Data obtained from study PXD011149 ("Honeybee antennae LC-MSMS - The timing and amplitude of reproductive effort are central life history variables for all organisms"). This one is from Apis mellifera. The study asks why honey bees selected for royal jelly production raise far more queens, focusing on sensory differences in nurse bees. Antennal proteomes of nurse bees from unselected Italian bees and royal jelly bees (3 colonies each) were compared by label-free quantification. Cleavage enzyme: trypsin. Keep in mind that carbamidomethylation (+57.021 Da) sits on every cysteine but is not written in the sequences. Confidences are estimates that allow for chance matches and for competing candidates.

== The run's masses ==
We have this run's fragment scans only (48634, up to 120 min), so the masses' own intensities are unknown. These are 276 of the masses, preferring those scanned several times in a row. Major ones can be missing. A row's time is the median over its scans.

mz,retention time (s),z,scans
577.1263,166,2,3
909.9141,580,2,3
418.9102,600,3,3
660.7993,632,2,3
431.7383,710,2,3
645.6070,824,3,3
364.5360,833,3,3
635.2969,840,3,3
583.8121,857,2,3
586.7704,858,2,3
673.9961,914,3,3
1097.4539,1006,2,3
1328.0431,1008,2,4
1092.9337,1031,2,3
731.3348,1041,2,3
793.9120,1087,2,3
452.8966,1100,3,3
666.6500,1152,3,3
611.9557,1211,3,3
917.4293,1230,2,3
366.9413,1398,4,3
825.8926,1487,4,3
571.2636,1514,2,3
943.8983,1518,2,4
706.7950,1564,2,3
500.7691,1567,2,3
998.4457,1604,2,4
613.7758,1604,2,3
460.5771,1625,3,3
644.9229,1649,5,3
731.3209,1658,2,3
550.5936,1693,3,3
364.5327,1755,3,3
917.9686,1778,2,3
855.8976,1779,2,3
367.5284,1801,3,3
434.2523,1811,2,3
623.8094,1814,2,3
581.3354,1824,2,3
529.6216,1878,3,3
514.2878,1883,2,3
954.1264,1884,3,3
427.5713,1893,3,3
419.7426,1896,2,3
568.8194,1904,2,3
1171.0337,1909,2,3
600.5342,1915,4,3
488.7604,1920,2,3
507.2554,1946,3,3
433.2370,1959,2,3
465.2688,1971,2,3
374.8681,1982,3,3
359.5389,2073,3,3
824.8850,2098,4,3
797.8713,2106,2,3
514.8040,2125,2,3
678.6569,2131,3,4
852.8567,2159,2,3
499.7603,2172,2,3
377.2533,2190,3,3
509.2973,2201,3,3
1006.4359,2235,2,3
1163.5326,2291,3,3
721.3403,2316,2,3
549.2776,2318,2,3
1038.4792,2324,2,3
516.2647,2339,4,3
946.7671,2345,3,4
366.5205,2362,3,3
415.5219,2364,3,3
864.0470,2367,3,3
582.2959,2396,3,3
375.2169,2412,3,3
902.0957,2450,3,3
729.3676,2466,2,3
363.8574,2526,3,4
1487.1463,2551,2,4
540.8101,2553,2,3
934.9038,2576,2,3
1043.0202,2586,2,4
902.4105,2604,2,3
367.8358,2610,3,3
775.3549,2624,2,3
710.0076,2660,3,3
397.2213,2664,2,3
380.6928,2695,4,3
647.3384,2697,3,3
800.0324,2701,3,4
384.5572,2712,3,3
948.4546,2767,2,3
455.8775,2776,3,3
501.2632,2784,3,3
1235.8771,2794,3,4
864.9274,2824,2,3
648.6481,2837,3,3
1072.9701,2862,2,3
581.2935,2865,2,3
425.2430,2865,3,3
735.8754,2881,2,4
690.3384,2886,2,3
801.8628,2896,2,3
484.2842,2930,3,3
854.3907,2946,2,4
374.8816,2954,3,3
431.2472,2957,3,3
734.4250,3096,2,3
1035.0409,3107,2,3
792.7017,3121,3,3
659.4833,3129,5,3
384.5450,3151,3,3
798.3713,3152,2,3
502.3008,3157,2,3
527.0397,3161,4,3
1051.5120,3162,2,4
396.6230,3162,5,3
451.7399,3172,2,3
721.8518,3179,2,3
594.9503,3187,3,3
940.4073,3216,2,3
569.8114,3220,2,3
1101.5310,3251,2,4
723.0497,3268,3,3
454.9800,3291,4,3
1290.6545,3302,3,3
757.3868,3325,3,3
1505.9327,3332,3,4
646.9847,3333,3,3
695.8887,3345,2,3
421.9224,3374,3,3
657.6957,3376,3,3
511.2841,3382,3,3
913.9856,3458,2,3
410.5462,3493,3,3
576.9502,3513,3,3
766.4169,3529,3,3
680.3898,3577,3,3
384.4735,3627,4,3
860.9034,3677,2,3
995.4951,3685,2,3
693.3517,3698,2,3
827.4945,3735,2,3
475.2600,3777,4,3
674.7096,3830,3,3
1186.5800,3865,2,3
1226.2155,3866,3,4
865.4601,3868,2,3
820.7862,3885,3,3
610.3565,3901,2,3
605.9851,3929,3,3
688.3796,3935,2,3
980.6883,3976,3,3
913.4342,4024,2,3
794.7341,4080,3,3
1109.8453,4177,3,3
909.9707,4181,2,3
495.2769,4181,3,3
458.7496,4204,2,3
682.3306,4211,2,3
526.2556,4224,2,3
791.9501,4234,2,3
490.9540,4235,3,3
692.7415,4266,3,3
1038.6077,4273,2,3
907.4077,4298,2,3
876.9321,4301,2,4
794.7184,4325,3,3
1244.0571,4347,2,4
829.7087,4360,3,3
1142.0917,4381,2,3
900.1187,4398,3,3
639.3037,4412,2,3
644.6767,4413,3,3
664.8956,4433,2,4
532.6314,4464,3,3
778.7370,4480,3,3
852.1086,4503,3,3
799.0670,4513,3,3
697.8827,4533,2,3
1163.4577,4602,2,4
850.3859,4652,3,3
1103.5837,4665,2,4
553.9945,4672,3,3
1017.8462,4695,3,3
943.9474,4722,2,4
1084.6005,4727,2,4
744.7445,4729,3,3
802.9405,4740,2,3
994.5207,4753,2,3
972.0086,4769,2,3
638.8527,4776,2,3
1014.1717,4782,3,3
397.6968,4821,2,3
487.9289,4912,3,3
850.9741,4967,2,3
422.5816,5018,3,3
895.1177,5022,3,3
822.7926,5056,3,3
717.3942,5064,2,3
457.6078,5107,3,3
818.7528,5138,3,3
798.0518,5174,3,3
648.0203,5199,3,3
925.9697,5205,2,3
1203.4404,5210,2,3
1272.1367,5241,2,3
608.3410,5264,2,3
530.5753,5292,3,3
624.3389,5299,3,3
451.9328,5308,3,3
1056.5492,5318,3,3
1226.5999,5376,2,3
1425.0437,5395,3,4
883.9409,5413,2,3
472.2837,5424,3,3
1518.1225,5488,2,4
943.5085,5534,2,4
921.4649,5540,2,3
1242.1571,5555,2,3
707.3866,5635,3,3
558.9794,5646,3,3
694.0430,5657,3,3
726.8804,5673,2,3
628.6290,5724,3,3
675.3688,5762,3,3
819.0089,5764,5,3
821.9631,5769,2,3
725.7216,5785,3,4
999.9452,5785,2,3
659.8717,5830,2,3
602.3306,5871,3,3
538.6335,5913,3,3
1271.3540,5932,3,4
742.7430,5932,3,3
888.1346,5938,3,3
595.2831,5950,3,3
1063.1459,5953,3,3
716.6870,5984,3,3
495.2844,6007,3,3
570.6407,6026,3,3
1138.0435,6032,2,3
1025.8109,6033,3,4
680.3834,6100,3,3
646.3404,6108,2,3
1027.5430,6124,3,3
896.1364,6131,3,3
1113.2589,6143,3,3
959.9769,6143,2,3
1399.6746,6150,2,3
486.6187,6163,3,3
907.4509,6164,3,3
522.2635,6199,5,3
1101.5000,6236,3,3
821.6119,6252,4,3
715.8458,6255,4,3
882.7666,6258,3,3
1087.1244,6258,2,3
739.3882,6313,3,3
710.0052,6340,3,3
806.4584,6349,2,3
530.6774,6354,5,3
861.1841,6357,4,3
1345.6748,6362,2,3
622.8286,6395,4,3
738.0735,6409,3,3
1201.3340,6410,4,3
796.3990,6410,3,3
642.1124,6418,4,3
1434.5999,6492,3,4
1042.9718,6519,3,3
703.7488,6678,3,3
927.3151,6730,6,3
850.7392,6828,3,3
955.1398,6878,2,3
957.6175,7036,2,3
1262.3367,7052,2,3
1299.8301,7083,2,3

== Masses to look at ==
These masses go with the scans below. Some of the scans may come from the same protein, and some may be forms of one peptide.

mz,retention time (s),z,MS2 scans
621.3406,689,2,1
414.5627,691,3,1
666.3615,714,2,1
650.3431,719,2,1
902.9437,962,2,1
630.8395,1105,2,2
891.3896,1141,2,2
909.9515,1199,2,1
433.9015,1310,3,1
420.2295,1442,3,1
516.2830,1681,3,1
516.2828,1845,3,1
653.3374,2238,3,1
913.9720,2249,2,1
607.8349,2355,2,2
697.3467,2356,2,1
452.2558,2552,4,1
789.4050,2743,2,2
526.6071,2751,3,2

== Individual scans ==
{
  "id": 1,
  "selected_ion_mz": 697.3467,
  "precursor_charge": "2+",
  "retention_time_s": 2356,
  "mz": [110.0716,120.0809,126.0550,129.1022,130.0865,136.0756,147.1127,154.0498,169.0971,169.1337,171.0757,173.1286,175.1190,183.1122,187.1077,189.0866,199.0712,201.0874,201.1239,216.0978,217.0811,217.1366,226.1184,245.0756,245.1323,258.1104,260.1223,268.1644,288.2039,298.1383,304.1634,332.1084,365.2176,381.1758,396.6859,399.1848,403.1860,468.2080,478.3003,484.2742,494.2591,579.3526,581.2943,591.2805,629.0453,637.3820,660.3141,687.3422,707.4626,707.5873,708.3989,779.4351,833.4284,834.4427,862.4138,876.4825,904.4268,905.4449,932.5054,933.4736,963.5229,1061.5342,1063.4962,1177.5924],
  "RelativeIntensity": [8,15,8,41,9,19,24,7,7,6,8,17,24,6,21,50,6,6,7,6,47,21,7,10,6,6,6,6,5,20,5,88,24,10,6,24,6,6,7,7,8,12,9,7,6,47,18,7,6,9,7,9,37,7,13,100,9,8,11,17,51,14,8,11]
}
Peptide matches: {"SEDVSPAETIFAK": "very high"}
Protein: Microtubule-associated protein futsch (LOC725131, A0A7M7SP15)
Annotation:
147.1127	y1
365.2176	y3
478.3003	y4
579.3526	y5
708.3989	y6
779.4351	y7
876.4825	y8
963.5229	y9
1177.5924	y11
217.0811	b2
332.1084	b3
129.1022	y1-H2O
130.0865	y1-NH3
201.1239	y2-NH3
199.0712	b2-H2O
189.0866	a2
169.0971	internal PA
187.1077	internal VS
201.0874	internal AE
245.0756	internal ED
298.1383	internal PAE
399.1848	internal DVSP
120.0809	imm F

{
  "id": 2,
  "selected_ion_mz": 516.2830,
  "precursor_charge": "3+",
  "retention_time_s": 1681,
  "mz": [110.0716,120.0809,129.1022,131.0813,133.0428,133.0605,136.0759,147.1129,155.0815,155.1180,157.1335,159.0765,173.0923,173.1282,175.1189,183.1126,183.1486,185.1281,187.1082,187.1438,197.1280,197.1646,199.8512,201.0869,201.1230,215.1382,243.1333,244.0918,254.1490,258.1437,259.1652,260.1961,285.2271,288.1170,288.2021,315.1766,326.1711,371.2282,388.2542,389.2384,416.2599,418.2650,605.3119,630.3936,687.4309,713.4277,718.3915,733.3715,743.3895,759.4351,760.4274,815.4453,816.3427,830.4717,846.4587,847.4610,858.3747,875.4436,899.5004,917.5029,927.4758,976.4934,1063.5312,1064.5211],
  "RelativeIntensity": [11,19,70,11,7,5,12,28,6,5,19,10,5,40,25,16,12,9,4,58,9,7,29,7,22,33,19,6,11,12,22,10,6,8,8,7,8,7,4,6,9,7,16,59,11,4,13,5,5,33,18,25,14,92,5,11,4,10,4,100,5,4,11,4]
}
Peptide matches: {"KLEISTDQDKIEK": "high"}
Protein: Microtubule-associated protein futsch (LOC725131, A0A7M7SP15)
Annotation:
147.1129	y1
389.2384	y3
760.4274	y6
875.4436	y7
976.4934	y8
1063.5312	y9
371.2282	b3
129.1022	y1-H2O
258.1437	y2-H2O
743.3895	y6-NH3

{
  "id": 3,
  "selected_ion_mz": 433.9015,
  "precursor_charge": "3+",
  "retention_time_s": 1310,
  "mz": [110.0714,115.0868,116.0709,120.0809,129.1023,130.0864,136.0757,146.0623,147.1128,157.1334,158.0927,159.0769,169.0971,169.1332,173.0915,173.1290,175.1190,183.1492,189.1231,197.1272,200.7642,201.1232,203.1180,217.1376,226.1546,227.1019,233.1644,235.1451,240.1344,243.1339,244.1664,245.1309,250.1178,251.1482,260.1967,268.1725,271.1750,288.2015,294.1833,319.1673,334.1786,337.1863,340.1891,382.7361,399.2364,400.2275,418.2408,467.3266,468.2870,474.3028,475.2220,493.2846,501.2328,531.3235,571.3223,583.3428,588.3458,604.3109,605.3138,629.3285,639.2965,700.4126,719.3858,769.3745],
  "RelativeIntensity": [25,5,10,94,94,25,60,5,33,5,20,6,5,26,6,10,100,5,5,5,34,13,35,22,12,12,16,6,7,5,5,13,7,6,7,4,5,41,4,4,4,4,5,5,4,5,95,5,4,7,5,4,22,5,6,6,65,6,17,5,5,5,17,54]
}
Peptide matches: {"KPEIGEDIGSVR": "high"}
Protein: Microtubule-associated protein futsch (LOC725131, A0A7M7SP15)
Annotation:
175.1190	y1
418.2408	y4
531.3235	y5
226.1546	b2
468.2870	b4
769.3745	b7
158.0927	y1-NH3
400.2275	y4-H2O
629.3285	y6-NH3
337.1863	b3-H2O
169.0971	b3-H2O 2+
319.1673	b6-NH3 2+
340.1891	internal PEI

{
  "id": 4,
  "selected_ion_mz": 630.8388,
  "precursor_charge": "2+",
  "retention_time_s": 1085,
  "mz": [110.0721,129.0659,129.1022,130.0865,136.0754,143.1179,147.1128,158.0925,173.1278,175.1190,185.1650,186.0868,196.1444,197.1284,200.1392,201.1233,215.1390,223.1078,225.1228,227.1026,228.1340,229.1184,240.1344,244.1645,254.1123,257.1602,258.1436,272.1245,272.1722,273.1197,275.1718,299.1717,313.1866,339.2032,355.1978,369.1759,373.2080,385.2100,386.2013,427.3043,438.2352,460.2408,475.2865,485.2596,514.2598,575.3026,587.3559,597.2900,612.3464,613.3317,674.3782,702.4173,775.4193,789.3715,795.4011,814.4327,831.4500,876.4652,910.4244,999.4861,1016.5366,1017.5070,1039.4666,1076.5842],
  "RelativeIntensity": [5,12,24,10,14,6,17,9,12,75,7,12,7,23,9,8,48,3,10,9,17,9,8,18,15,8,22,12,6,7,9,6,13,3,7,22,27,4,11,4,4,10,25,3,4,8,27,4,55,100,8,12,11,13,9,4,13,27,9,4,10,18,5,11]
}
Peptide matches: {"SPSITTVTTEPK": "very high"}
Protein: Microtubule-associated protein futsch (LOC725131, A0A7M7SP15)
Annotation:
147.1128	y1
244.1645	y2
373.2080	y3
575.3026	y5
674.3782	y6
775.4193	y7
876.4652	y8
1076.5842	y10
272.1245	b3
385.2100	b4
1017.5070	b10
129.1022	y1-H2O
130.0865	y1-NH3
355.1978	y3-H2O
254.1123	b3-H2O
999.4861	b10-H2O

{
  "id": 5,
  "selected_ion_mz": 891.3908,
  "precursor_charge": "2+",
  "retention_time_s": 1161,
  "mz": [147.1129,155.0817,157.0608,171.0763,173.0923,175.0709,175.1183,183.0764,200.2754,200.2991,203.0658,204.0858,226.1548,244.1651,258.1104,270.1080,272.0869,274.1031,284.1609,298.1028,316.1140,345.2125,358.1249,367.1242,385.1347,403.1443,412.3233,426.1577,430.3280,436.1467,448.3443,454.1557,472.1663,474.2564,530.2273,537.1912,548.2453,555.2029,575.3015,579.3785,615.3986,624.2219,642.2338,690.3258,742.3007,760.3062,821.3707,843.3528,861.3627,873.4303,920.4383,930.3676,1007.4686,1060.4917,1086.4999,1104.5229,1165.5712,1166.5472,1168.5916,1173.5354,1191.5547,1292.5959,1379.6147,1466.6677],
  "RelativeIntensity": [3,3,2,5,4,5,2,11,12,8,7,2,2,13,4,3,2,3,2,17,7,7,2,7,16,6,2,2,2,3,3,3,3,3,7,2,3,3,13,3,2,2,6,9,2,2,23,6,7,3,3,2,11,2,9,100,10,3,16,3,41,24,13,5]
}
Peptide matches: {"EADSSTSPSVMDTETPK": "very high"}
Protein: Microtubule-associated protein futsch (LOC725131, A0A7M7SP15)
Annotation:
147.1129	y1
244.1651	y2
345.2125	y3
474.2564	y4
575.3015	y5
690.3258	y6
821.3707	y7
920.4383	y8
1007.4686	y9
1104.5229	y10
1191.5547	y11
1292.5959	y12
1466.6677	y14
316.1140	b3
403.1443	b4
226.1548	y2-H2O
1086.4999	y10-H2O
1173.5354	y11-H2O
183.0764	b2-H2O
298.1028	b3-H2O
385.1347	b4-H2O
472.1663	b5-H2O
173.0923	a2
157.0608	internal SS-H2O
175.0709	internal SS
203.0658	internal DS
274.1031	internal ADS
284.1609	internal PSV
530.2273	internal PSVMD

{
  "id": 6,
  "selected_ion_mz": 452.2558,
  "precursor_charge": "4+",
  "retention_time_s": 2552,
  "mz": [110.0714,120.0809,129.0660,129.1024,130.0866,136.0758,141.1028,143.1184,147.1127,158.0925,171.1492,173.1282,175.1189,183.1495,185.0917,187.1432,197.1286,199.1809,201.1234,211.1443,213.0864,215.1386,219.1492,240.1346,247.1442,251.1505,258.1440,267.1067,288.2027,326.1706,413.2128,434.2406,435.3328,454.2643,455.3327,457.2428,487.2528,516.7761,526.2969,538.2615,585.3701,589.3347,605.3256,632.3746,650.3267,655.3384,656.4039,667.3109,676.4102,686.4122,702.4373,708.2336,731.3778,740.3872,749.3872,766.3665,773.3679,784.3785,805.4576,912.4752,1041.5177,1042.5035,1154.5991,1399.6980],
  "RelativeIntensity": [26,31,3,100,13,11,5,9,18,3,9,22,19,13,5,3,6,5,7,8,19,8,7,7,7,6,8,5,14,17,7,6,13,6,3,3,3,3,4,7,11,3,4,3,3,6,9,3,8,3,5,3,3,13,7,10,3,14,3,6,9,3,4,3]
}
Peptide matches: {"VVKPDIIEKEELHEK": "very high"}
Protein: Microtubule-associated protein futsch (LOC725131, A0A7M7SP15)
Annotation:
147.1127	y1
413.2128	y3
526.2969	y4
655.3384	y5
784.3785	y6
912.4752	y7
1041.5177	y8
1154.5991	y9
740.3872	y12 2+
129.1024	y1-H2O
130.0866	y1-NH3
258.1440	y2-H2O
766.3665	y6-H2O
731.3778	y12-H2O 2+
171.1492	a2
326.1706	internal PDI
454.2643	internal KPDI
110.0714	imm H

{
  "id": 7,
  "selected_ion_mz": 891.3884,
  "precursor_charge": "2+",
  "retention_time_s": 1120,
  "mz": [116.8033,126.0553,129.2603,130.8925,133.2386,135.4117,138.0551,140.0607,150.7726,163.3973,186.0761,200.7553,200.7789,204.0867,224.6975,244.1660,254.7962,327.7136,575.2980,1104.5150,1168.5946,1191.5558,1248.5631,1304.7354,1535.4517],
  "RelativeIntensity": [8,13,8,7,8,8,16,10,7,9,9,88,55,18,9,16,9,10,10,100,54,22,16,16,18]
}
The same precursor as scan 5. The peaks in common include that scan's y2, y5, y10 and y11.
Peptide matches: {"EADSSTSPSVMDTETPK": "high"}
Protein: Microtubule-associated protein futsch (LOC725131, A0A7M7SP15)
Annotation:
244.1660	y2
575.2980	y5
1104.5150	y10
1191.5558	y11

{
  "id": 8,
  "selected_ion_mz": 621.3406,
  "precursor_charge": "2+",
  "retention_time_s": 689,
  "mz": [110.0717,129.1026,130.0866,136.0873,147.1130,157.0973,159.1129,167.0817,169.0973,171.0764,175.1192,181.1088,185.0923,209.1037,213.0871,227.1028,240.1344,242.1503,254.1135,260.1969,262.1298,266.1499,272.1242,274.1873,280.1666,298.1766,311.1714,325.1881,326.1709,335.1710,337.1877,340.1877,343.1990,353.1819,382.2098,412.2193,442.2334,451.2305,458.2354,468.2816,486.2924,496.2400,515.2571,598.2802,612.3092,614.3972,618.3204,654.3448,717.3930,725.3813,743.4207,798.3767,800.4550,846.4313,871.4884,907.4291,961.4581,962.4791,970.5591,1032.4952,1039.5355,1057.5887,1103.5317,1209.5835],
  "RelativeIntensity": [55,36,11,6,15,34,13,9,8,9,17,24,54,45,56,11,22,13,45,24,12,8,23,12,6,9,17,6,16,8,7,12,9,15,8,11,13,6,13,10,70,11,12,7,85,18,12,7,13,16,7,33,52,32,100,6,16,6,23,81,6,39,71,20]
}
Peptide matches: {"SPSVAGEKPELK": "very high"}
Protein: Microtubule-associated protein futsch (LOC725131, A0A7M7SP15)
Annotation:
147.1130	y1
260.1969	y2
486.2924	y4
800.4550	y7
871.4884	y8
970.5591	y9
1057.5887	y10
185.0923	b2
272.1242	b3
442.2334	b5
129.1026	y1-H2O
130.0866	y1-NH3
468.2816	y4-H2O
167.0817	b2-H2O
254.1135	b3-H2O
353.1819	b4-H2O
157.0973	a2
340.1877	internal PEL
412.2193	internal GEKP
Probably co-isolated: HAADEVSQEVR (2+, m/z 620.80): y1 175.1192, b2 209.1037, y2 274.1873, y5 618.3204, y6 717.3930, y7 846.4313, y8 961.4581, y9 1032.4952, y10 1103.5317

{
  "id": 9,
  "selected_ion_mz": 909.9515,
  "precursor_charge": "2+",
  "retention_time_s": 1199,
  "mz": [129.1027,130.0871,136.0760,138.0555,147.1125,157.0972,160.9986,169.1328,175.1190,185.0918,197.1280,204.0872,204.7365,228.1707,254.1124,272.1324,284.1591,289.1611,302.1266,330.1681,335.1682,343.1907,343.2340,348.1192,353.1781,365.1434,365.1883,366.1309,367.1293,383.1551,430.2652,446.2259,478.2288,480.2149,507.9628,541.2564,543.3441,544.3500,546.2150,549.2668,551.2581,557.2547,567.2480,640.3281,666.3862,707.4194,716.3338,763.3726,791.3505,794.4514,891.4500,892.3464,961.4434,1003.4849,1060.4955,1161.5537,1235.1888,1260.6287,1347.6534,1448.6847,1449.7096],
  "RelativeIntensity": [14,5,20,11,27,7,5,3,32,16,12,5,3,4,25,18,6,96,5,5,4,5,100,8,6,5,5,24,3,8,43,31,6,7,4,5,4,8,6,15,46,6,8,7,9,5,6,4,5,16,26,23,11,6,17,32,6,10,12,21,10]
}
Peptide matches: {"SPSVTSVTVEEKEPSDK": "very high"}
Protein: Microtubule-associated protein futsch (LOC725131, A0A7M7SP15)
Annotation:
147.1125	y1
446.2259	y4
961.4434	y8
1060.4955	y9
1161.5537	y10
1260.6287	y11
1347.6534	y12
1448.6847	y13
185.0918	b2
129.1027	y1-H2O
130.0871	y1-NH3
557.2547	y5-H2O
716.3338	y13-NH3 2+
254.1124	b3-H2O
353.1781	b4-H2O
541.2564	b6-H2O
640.3281	b7-H2O
157.0972	a2
284.1591	internal PSV

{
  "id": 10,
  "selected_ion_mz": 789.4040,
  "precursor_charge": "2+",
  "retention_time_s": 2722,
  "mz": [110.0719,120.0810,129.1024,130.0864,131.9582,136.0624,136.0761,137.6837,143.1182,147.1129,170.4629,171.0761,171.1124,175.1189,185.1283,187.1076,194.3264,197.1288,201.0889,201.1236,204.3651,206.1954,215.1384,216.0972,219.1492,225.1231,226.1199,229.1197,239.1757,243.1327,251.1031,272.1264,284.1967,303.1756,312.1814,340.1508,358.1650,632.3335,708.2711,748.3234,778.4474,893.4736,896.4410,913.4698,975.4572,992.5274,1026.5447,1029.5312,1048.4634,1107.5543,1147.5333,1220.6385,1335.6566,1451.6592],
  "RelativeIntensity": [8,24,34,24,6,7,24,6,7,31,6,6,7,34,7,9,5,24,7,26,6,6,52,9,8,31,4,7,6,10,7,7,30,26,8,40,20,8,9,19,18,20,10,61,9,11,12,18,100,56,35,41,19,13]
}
Peptide matches: {"ELDIDVDKEQFVK": "very high"}
Protein: Microtubule-associated protein futsch (LOC725131, A0A7M7SP15)
Annotation:
147.1129	y1
778.4474	y6
893.4736	y7
992.5274	y8
1107.5543	y9
1220.6385	y10
1335.6566	y11
243.1327	b2
358.1650	b3
129.1024	y1-H2O
130.0864	y1-NH3
632.3335	y5-H2O
225.1231	b2-H2O
340.1508	b3-H2O
215.1384	a2
120.0810	imm F

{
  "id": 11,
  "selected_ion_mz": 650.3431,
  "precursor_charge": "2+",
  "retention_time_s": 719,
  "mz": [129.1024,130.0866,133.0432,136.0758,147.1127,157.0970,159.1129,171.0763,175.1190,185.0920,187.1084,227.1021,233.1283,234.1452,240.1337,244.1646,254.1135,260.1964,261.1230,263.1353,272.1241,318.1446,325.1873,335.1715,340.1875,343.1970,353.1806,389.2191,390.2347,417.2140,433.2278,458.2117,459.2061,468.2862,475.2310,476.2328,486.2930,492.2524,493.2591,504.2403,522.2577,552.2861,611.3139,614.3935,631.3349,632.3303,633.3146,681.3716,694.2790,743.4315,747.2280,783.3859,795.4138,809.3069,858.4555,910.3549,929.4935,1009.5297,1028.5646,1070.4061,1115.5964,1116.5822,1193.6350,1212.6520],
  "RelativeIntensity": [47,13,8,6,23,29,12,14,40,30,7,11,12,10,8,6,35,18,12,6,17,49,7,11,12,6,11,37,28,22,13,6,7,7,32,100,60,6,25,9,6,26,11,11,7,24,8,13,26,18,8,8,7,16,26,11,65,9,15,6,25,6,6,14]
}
Peptide matches: {"SPSVADEKPELK": "very high"}
Protein: Microtubule-associated protein futsch (LOC725131, A0A7M7SP15)
Annotation:
147.1127	y1
260.1964	y2
486.2930	y4
614.3935	y5
743.4315	y6
858.4555	y7
929.4935	y8
1028.5646	y9
1115.5964	y10
1212.6520	y11
185.0920	b2
272.1241	b3
129.1024	y1-H2O
130.0866	y1-NH3
468.2862	y4-H2O
254.1135	b3-H2O
353.1806	b4-H2O
157.0970	a2
340.1875	internal PEL

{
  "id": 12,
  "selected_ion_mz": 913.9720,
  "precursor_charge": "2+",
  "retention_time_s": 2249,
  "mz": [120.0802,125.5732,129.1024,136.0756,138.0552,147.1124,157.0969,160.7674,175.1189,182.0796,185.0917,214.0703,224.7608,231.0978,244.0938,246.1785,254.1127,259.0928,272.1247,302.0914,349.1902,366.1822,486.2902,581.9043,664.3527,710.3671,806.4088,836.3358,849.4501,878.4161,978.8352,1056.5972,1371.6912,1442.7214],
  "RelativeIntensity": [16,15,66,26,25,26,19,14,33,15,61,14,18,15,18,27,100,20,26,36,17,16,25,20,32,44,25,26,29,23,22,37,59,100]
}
Peptide matches: {"SPSIAGEEPELKDVEVK": "high"}
Protein: Microtubule-associated protein futsch (LOC725131, A0A7M7SP15)
Annotation:
147.1124	y1
246.1785	y2
1056.5972	y9
1371.6912	y12
1442.7214	y13
185.0917	b2
272.1247	b3
129.1024	y1-H2O
254.1127	b3-H2O
157.0969	a2
231.0978	internal EE-CO
259.0928	internal EE

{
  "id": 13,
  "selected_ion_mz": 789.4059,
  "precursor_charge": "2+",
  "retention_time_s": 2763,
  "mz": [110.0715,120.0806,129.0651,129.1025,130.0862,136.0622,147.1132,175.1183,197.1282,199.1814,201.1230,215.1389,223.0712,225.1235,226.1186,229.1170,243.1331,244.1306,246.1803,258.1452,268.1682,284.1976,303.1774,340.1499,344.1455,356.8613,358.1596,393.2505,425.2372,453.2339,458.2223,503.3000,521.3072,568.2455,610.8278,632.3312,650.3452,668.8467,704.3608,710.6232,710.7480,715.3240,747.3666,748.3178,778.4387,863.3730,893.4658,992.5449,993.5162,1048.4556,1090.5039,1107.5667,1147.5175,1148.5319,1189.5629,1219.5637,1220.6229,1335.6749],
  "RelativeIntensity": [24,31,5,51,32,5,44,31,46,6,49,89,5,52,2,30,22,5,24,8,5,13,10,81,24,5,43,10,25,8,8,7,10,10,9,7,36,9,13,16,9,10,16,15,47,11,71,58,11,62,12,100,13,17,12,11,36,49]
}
Same precursor as scan 10. Recurring here: that scan's b2, b3, y1, y6, y7, y8, y9 and y11.
Peptide matches: {"ELDIDVDKEQFVK": "very high"}
Protein: Microtubule-associated protein futsch (LOC725131, A0A7M7SP15)
Annotation:
147.1132	y1
246.1803	y2
393.2505	y3
521.3072	y4
650.3452	y5
778.4387	y6
893.4658	y7
992.5449	y8
1107.5667	y9
610.8278	y10 2+
1335.6749	y11
243.1331	b2
358.1596	b3
129.1025	y1-H2O
130.0862	y1-NH3
503.3000	y4-H2O
632.3312	y5-H2O
225.1235	b2-H2O
340.1499	b3-H2O
453.2339	b4-H2O
215.1389	a2
201.1230	internal LD-CO
229.1170	internal LD
244.1306	internal DK
258.1452	internal KE
344.1455	internal DID
458.2223	internal DVDK
120.0806	imm F

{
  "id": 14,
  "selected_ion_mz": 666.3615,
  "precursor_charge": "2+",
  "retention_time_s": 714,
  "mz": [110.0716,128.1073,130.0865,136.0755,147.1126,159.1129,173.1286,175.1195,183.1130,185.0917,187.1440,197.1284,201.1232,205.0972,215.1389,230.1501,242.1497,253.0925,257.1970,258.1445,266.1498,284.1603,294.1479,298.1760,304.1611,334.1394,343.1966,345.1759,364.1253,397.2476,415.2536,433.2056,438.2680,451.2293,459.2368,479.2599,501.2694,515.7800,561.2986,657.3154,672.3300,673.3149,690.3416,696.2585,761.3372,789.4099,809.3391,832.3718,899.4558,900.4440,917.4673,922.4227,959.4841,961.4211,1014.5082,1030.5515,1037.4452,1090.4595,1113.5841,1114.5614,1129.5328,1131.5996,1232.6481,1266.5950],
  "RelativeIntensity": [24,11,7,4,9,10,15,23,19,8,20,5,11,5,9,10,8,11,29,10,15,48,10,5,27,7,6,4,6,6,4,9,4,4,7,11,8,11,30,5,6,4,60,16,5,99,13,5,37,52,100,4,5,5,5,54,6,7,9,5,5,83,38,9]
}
Peptide matches: {"VTTLQVEKEER": "very high"}
Protein: Microtubule-associated protein futsch (LOC725131, A0A7M7SP15)
Annotation:
175.1195	y1
304.1611	y2
433.2056	y3
561.2986	y4
690.3416	y5
789.4099	y6
917.4673	y7
459.2368	y7 2+
1030.5515	y8
515.7800	y8 2+
1131.5996	y9
1232.6481	y10
201.1232	b2
415.2536	b4
672.3300	y5-H2O
673.3149	y5-NH3
899.4558	y7-H2O
900.4440	y7-NH3
1113.5841	y9-H2O
183.1130	b2-H2O
284.1603	b3-H2O
397.2476	b4-H2O
173.1286	a2
187.1440	internal TL-CO
197.1284	internal TL-H2O
215.1389	internal TL
230.1501	internal EK-CO
242.1497	internal LQ
258.1445	internal EK
343.1966	internal TLQ

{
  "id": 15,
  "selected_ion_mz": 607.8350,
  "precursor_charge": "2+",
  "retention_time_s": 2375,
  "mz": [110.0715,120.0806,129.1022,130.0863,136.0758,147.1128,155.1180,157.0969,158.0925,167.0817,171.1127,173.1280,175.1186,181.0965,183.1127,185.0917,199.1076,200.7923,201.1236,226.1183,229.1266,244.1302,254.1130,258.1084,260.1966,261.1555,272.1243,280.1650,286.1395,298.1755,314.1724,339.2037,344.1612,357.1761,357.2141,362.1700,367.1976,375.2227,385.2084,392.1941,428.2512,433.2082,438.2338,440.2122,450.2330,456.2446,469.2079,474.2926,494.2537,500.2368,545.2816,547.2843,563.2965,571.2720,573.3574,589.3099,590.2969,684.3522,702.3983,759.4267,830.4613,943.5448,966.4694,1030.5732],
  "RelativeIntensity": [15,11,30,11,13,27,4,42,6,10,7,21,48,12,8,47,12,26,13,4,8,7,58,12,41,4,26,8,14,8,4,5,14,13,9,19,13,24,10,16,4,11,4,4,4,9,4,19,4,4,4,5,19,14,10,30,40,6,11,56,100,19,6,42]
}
Peptide matches: {"SPSIAGEVVDLK": "very high"}
Protein: Microtubule-associated protein futsch (LOC725131, A0A7M7SP15)
Annotation:
147.1128	y1
260.1966	y2
375.2227	y3
474.2926	y4
573.3574	y5
702.3983	y6
759.4267	y7
830.4613	y8
943.5448	y9
1030.5732	y10
185.0917	b2
272.1243	b3
385.2084	b4
456.2446	b5
129.1022	y1-H2O
130.0863	y1-NH3
357.2141	y3-H2O
167.0817	b2-H2O
254.1130	b3-H2O
367.1976	b4-H2O
438.2338	b5-H2O
157.0969	a2
244.1302	a3
428.2512	a5
173.1280	internal SI-CO
183.1127	internal SI-H2O
201.1236	internal SI
258.1084	internal AGE
280.1650	internal PSI-H2O
286.1395	internal GEV
298.1755	internal PSI
314.1724	internal VVD
357.1761	internal AGEV

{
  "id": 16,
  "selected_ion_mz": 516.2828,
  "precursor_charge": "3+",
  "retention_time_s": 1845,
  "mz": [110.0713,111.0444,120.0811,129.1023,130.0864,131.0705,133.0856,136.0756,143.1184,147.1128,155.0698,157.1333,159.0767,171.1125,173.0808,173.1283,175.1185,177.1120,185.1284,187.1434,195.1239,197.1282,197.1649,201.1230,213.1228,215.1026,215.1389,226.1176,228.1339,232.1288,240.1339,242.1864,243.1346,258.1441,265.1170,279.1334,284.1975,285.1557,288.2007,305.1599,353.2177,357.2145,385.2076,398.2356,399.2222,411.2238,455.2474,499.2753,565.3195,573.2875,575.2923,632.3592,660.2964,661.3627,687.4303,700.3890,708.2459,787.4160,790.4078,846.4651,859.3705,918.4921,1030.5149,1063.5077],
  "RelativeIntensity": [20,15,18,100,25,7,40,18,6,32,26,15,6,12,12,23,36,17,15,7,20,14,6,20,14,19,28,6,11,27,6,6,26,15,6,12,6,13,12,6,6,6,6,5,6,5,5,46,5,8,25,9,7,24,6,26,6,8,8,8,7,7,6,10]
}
Peptide matches: {"KLEISTDQDKIEK": "very high"}
Protein: Microtubule-associated protein futsch (LOC725131, A0A7M7SP15)
Annotation:
147.1128	y1
195.1239	y3 2+
632.3592	y5
1063.5077	y9
242.1864	b2
787.4160	b7
1030.5149	b9
129.1023	y1-H2O
130.0864	y1-NH3
258.1441	y2-H2O
353.2177	b3-H2O
177.1120	b3-H2O 2+
385.2076	b7-H2O 2+

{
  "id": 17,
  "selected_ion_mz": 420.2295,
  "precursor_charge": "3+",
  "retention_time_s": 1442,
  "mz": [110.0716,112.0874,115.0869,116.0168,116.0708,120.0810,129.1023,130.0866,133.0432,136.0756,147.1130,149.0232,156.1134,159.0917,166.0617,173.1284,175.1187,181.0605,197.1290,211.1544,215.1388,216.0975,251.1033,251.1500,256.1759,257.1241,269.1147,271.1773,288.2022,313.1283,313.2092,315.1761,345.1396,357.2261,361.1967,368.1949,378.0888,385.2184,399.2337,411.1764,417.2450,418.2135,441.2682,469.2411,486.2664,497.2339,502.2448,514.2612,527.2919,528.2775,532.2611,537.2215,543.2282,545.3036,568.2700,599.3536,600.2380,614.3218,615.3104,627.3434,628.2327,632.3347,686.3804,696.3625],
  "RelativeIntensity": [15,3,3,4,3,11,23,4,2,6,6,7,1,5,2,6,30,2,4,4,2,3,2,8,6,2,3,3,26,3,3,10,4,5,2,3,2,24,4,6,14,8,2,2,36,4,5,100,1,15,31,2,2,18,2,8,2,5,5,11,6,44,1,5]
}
Peptide matches: {"RVEEISQEIR": "very high"}
Protein: Microtubule-associated protein futsch (LOC725131, A0A7M7SP15)
Annotation:
175.1187	y1
288.2022	y2
417.2450	y3
545.3036	y4
632.3347	y5
256.1759	b2
385.2184	b3
514.2612	b4
627.3434	b5
271.1773	y2-NH3
399.2337	y3-H2O
527.2919	y4-H2O
528.2775	y4-NH3
614.3218	y5-H2O
615.3104	y5-NH3
368.1949	b3-NH3
497.2339	b4-NH3
696.3625	b6-H2O
357.2261	a3
486.2664	a4
599.3536	a5
216.0975	internal SQ
345.1396	internal SQE
112.0874	imm R-NH3

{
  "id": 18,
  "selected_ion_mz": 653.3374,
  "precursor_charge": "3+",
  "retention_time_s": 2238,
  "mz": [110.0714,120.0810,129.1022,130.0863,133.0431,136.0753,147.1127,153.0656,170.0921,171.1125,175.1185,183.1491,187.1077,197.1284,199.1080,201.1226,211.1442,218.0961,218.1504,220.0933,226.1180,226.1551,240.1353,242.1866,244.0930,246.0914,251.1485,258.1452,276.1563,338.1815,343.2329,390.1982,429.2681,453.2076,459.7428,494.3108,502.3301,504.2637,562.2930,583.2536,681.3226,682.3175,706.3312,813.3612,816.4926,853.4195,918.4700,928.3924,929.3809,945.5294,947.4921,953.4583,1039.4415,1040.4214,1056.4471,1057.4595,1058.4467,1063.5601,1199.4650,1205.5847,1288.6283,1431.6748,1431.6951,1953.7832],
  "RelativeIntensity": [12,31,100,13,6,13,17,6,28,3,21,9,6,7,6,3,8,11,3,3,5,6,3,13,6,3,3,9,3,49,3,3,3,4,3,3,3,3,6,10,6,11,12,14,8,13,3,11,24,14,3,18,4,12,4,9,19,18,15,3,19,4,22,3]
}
Peptide matches: {"LKTPSPEEESDLKDIEK": "high"}
Protein: Microtubule-associated protein futsch (LOC725131, A0A7M7SP15)
Annotation:
147.1127	y1
276.1563	y2
504.2637	y4
947.4921	y8
1205.5847	y10
1431.6951	y12
242.1866	b2
343.2329	b3
129.1022	y1-H2O
130.0863	y1-NH3
258.1452	y2-H2O

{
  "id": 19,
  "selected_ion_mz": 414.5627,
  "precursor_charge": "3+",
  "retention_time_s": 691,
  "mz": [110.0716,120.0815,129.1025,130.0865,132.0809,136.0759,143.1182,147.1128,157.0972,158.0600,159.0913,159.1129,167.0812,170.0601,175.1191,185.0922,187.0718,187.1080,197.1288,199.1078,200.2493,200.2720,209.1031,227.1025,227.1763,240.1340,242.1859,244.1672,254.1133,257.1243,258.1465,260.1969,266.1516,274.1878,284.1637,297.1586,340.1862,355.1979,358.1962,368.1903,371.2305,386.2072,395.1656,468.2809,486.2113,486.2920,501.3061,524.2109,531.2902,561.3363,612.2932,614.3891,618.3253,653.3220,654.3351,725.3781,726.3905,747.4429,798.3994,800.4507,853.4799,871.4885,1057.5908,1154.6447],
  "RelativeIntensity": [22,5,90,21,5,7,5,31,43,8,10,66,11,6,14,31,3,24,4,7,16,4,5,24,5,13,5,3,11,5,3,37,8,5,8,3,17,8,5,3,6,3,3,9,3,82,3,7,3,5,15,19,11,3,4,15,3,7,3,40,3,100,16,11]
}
Same neutral mass as scan 8, in a different charge state and at about the same time. Recurring here: that scan's b2, y1, y2, y4, y7, y8 and y10.
Peptide matches: {"SPSVAGEKPELK": "very high"}
Protein: Microtubule-associated protein futsch (LOC725131, A0A7M7SP15)
Annotation:
147.1128	y1
260.1969	y2
486.2920	y4
614.3891	y5
800.4507	y7
871.4885	y8
1057.5908	y10
1154.6447	y11
185.0922	b2
129.1025	y1-H2O
130.0865	y1-NH3
242.1859	y2-H2O
371.2305	y3-H2O
468.2809	y4-H2O
853.4799	y8-H2O
167.0812	b2-H2O
254.1133	b3-H2O
157.0972	a2
159.1129	internal SV-CO
187.0718	internal GE
187.1080	internal SV
199.1078	internal PE-CO
227.1025	internal PE
240.1340	internal EK-H2O
258.1465	internal EK
340.1862	internal PEL
355.1979	internal EKP

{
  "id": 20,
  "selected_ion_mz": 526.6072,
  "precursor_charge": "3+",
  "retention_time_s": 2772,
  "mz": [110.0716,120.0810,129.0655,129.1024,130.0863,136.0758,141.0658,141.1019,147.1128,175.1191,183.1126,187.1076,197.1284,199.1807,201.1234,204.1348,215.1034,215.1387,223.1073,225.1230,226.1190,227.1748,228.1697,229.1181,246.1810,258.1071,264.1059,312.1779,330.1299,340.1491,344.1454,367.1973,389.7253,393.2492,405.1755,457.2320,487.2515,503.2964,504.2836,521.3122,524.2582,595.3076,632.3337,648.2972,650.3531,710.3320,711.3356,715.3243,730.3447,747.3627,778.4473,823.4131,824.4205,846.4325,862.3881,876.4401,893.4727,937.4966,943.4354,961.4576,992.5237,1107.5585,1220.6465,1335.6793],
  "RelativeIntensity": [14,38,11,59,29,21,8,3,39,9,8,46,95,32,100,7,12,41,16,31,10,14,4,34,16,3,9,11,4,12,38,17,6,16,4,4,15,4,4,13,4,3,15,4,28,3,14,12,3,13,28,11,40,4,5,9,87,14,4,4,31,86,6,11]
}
The same neutral mass as scan 13, at another charge and at about the same time. Shared peaks include scan 13's y2, y3, y4, y5, y6, y7, y9 and y11.
Peptide matches: {"ELDIDVDKEQFVK": "very high"}
Protein: Microtubule-associated protein futsch (LOC725131, A0A7M7SP15)
Annotation:
147.1128	y1
246.1810	y2
393.2492	y3
197.1284	y3 2+
521.3122	y4
650.3531	y5
778.4473	y6
389.7253	y6 2+
893.4727	y7
1107.5585	y9
1220.6465	y10
1335.6793	y11
129.1024	y1-H2O
130.0863	y1-NH3
228.1697	y2-H2O
503.2964	y4-H2O
504.2836	y4-NH3
632.3337	y5-H2O
876.4401	y7-NH3
225.1230	b2-H2O
340.1491	b3-H2O
215.1387	a2
187.1076	internal DV-CO
201.1234	internal LD-CO
215.1034	internal DV
229.1181	internal LD
258.1071	internal EQ
330.1299	internal DVD
344.1454	internal DID
405.1755	internal EQF
457.2320	internal LDID
120.0810	imm F

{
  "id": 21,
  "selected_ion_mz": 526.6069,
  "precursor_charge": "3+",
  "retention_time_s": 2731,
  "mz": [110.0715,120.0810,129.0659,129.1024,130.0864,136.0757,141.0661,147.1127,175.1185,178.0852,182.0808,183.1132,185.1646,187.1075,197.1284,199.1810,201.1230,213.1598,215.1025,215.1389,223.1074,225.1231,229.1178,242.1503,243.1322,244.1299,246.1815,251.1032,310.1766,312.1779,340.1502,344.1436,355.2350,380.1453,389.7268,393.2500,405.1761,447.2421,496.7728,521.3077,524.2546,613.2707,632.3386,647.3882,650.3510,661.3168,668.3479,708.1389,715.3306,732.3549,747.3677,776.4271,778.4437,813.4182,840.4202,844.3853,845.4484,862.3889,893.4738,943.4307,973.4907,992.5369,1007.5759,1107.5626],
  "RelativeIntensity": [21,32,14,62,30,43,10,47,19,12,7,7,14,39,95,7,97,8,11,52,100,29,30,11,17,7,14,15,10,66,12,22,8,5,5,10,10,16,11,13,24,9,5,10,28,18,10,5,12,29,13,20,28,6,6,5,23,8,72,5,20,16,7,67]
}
Same precursor as scan 20. Shared peaks include scan 20's y3, y3 2+, y4, y5, y6, y6 2+, y7 and y9.
Peptide matches: {"ELDIDVDKEQFVK": "very high"}
Protein: Microtubule-associated protein futsch (LOC725131, A0A7M7SP15)
Annotation:
147.1127	y1
246.1815	y2
393.2500	y3
197.1284	y3 2+
521.3077	y4
650.3510	y5
778.4437	y6
389.7268	y6 2+
893.4738	y7
447.2421	y7 2+
992.5369	y8
496.7728	y8 2+
1107.5626	y9
668.3479	y11 2+
243.1322	b2
129.1024	y1-H2O
130.0864	y1-NH3
632.3386	y5-H2O
225.1231	b2-H2O
340.1502	b3-H2O
215.1389	a2
187.1075	internal DV-CO
201.1230	internal LD-CO
215.1025	internal DV
229.1178	internal LD
244.1299	internal DK
344.1436	internal DID
405.1761	internal EQF
120.0810	imm F

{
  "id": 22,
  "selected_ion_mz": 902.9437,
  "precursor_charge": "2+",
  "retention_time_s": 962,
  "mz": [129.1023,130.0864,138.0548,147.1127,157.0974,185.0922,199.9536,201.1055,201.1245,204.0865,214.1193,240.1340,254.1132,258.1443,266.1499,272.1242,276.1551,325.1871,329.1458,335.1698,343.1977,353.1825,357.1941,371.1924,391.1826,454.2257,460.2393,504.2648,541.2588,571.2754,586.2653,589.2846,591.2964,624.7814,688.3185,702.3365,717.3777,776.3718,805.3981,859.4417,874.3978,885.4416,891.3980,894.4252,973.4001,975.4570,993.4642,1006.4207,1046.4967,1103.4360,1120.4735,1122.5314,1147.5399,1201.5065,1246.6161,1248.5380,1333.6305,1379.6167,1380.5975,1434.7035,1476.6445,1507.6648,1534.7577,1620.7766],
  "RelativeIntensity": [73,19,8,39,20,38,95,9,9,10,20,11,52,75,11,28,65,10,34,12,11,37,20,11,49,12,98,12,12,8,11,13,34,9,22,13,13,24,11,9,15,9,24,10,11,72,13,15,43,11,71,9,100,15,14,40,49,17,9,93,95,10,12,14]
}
Peptide matches: {"SPSVTSVTAEEKEPSEK": "very high"}
Protein: Microtubule-associated protein futsch (LOC725131, A0A7M7SP15)
Annotation:
147.1127	y1
276.1551	y2
460.2393	y4
589.2846	y5
717.3777	y6
975.4570	y8
1046.4967	y9
1147.5399	y10
1246.6161	y11
1333.6305	y12
1434.7035	y13
1620.7766	y15
185.0922	b2
272.1242	b3
371.1924	b4
129.1023	y1-H2O
130.0864	y1-NH3
258.1443	y2-H2O
571.2754	y5-H2O
254.1132	b3-H2O
353.1825	b4-H2O
454.2257	b5-H2O
541.2588	b6-H2O
157.0974	a2
343.1977	a4
894.4252	prec-NH3 2+
201.1245	internal VT

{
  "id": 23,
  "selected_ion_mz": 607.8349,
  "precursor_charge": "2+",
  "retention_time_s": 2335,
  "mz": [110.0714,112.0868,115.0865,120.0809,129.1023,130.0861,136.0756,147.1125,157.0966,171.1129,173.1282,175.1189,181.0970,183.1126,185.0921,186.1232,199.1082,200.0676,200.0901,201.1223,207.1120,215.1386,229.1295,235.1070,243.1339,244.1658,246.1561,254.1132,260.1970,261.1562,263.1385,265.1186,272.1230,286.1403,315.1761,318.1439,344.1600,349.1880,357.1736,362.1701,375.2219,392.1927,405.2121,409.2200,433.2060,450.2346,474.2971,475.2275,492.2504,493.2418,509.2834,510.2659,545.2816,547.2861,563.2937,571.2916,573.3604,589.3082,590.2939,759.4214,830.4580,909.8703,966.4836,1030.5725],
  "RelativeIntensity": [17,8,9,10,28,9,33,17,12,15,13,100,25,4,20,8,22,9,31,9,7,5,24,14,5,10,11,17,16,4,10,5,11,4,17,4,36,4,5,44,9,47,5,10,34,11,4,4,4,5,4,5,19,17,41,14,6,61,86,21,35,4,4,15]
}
Same precursor as scan 15. Recurring here: that scan's y1, y2, y3, y4, y5, y7, y8 and y10.
Peptide matches: {"SPSIAGEVVDLK": "very high"}
Protein: Microtubule-associated protein futsch (LOC725131, A0A7M7SP15)
Annotation:
147.1125	y1
260.1970	y2
375.2219	y3
474.2971	y4
573.3604	y5
759.4214	y7
830.4580	y8
1030.5725	y10
185.0921	b2
272.1230	b3
129.1023	y1-H2O
130.0861	y1-NH3
254.1132	b3-H2O
157.0966	a2

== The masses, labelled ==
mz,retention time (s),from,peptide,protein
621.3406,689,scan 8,SPSVAGEKPELK,Microtubule-associated protein futsch (A0A7M7SP15)
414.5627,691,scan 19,SPSVAGEKPELK,Microtubule-associated protein futsch (A0A7M7SP15)
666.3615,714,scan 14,VTTLQVEKEER,Microtubule-associated protein futsch (A0A7M7SP15)
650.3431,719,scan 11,SPSVADEKPELK,Microtubule-associated protein futsch (A0A7M7SP15)
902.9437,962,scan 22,SPSVTSVTAEEKEPSEK,Microtubule-associated protein futsch (A0A7M7SP15)
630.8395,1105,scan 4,SPSITTVTTEPK,Microtubule-associated protein futsch (A0A7M7SP15)
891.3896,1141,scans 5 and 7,EADSSTSPSVMDTETPK,Microtubule-associated protein futsch (A0A7M7SP15)
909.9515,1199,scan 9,SPSVTSVTVEEKEPSDK,Microtubule-associated protein futsch (A0A7M7SP15)
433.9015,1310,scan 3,KPEIGEDIGSVR,Microtubule-associated protein futsch (A0A7M7SP15)
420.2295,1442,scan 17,RVEEISQEIR,Microtubule-associated protein futsch (A0A7M7SP15)
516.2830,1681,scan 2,KLEISTDQDKIEK,Microtubule-associated protein futsch (A0A7M7SP15)
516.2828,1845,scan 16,KLEISTDQDKIEK,Microtubule-associated protein futsch (A0A7M7SP15)
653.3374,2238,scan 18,LKTPSPEEESDLKDIEK,Microtubule-associated protein futsch (A0A7M7SP15)
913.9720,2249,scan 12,SPSIAGEEPELKDVEVK,Microtubule-associated protein futsch (A0A7M7SP15)
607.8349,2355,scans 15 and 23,SPSIAGEVVDLK,Microtubule-associated protein futsch (A0A7M7SP15)
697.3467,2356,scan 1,SEDVSPAETIFAK,Microtubule-associated protein futsch (A0A7M7SP15)
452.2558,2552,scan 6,VVKPDIIEKEELHEK,Microtubule-associated protein futsch (A0A7M7SP15)
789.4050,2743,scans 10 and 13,ELDIDVDKEQFVK,Microtubule-associated protein futsch (A0A7M7SP15)
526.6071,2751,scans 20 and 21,ELDIDVDKEQFVK,Microtubule-associated protein futsch (A0A7M7SP15)

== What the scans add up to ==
- Scans 1, 2, 3, 4, 5, 6, 7, 8, 9, 10, 11, 12, 13, 14, 15, 16, 17, 18, 19, 20, 21, 22 and 23: 16 peptides of Microtubule-associated protein futsch (LOC725131, A0A7M7SP15). These scans cover residues 2153-2165, 2226-2236, 2516-2527, 2637-2653, 2667-2681, 2711-2723, 2755-2764, 2807-2819, 3112-3128, 3348-3359, 3371-3387, 3390-3401, 3432-3448, 3492-3508, 3511-3522 and 3576-3587 of its 6312 residues.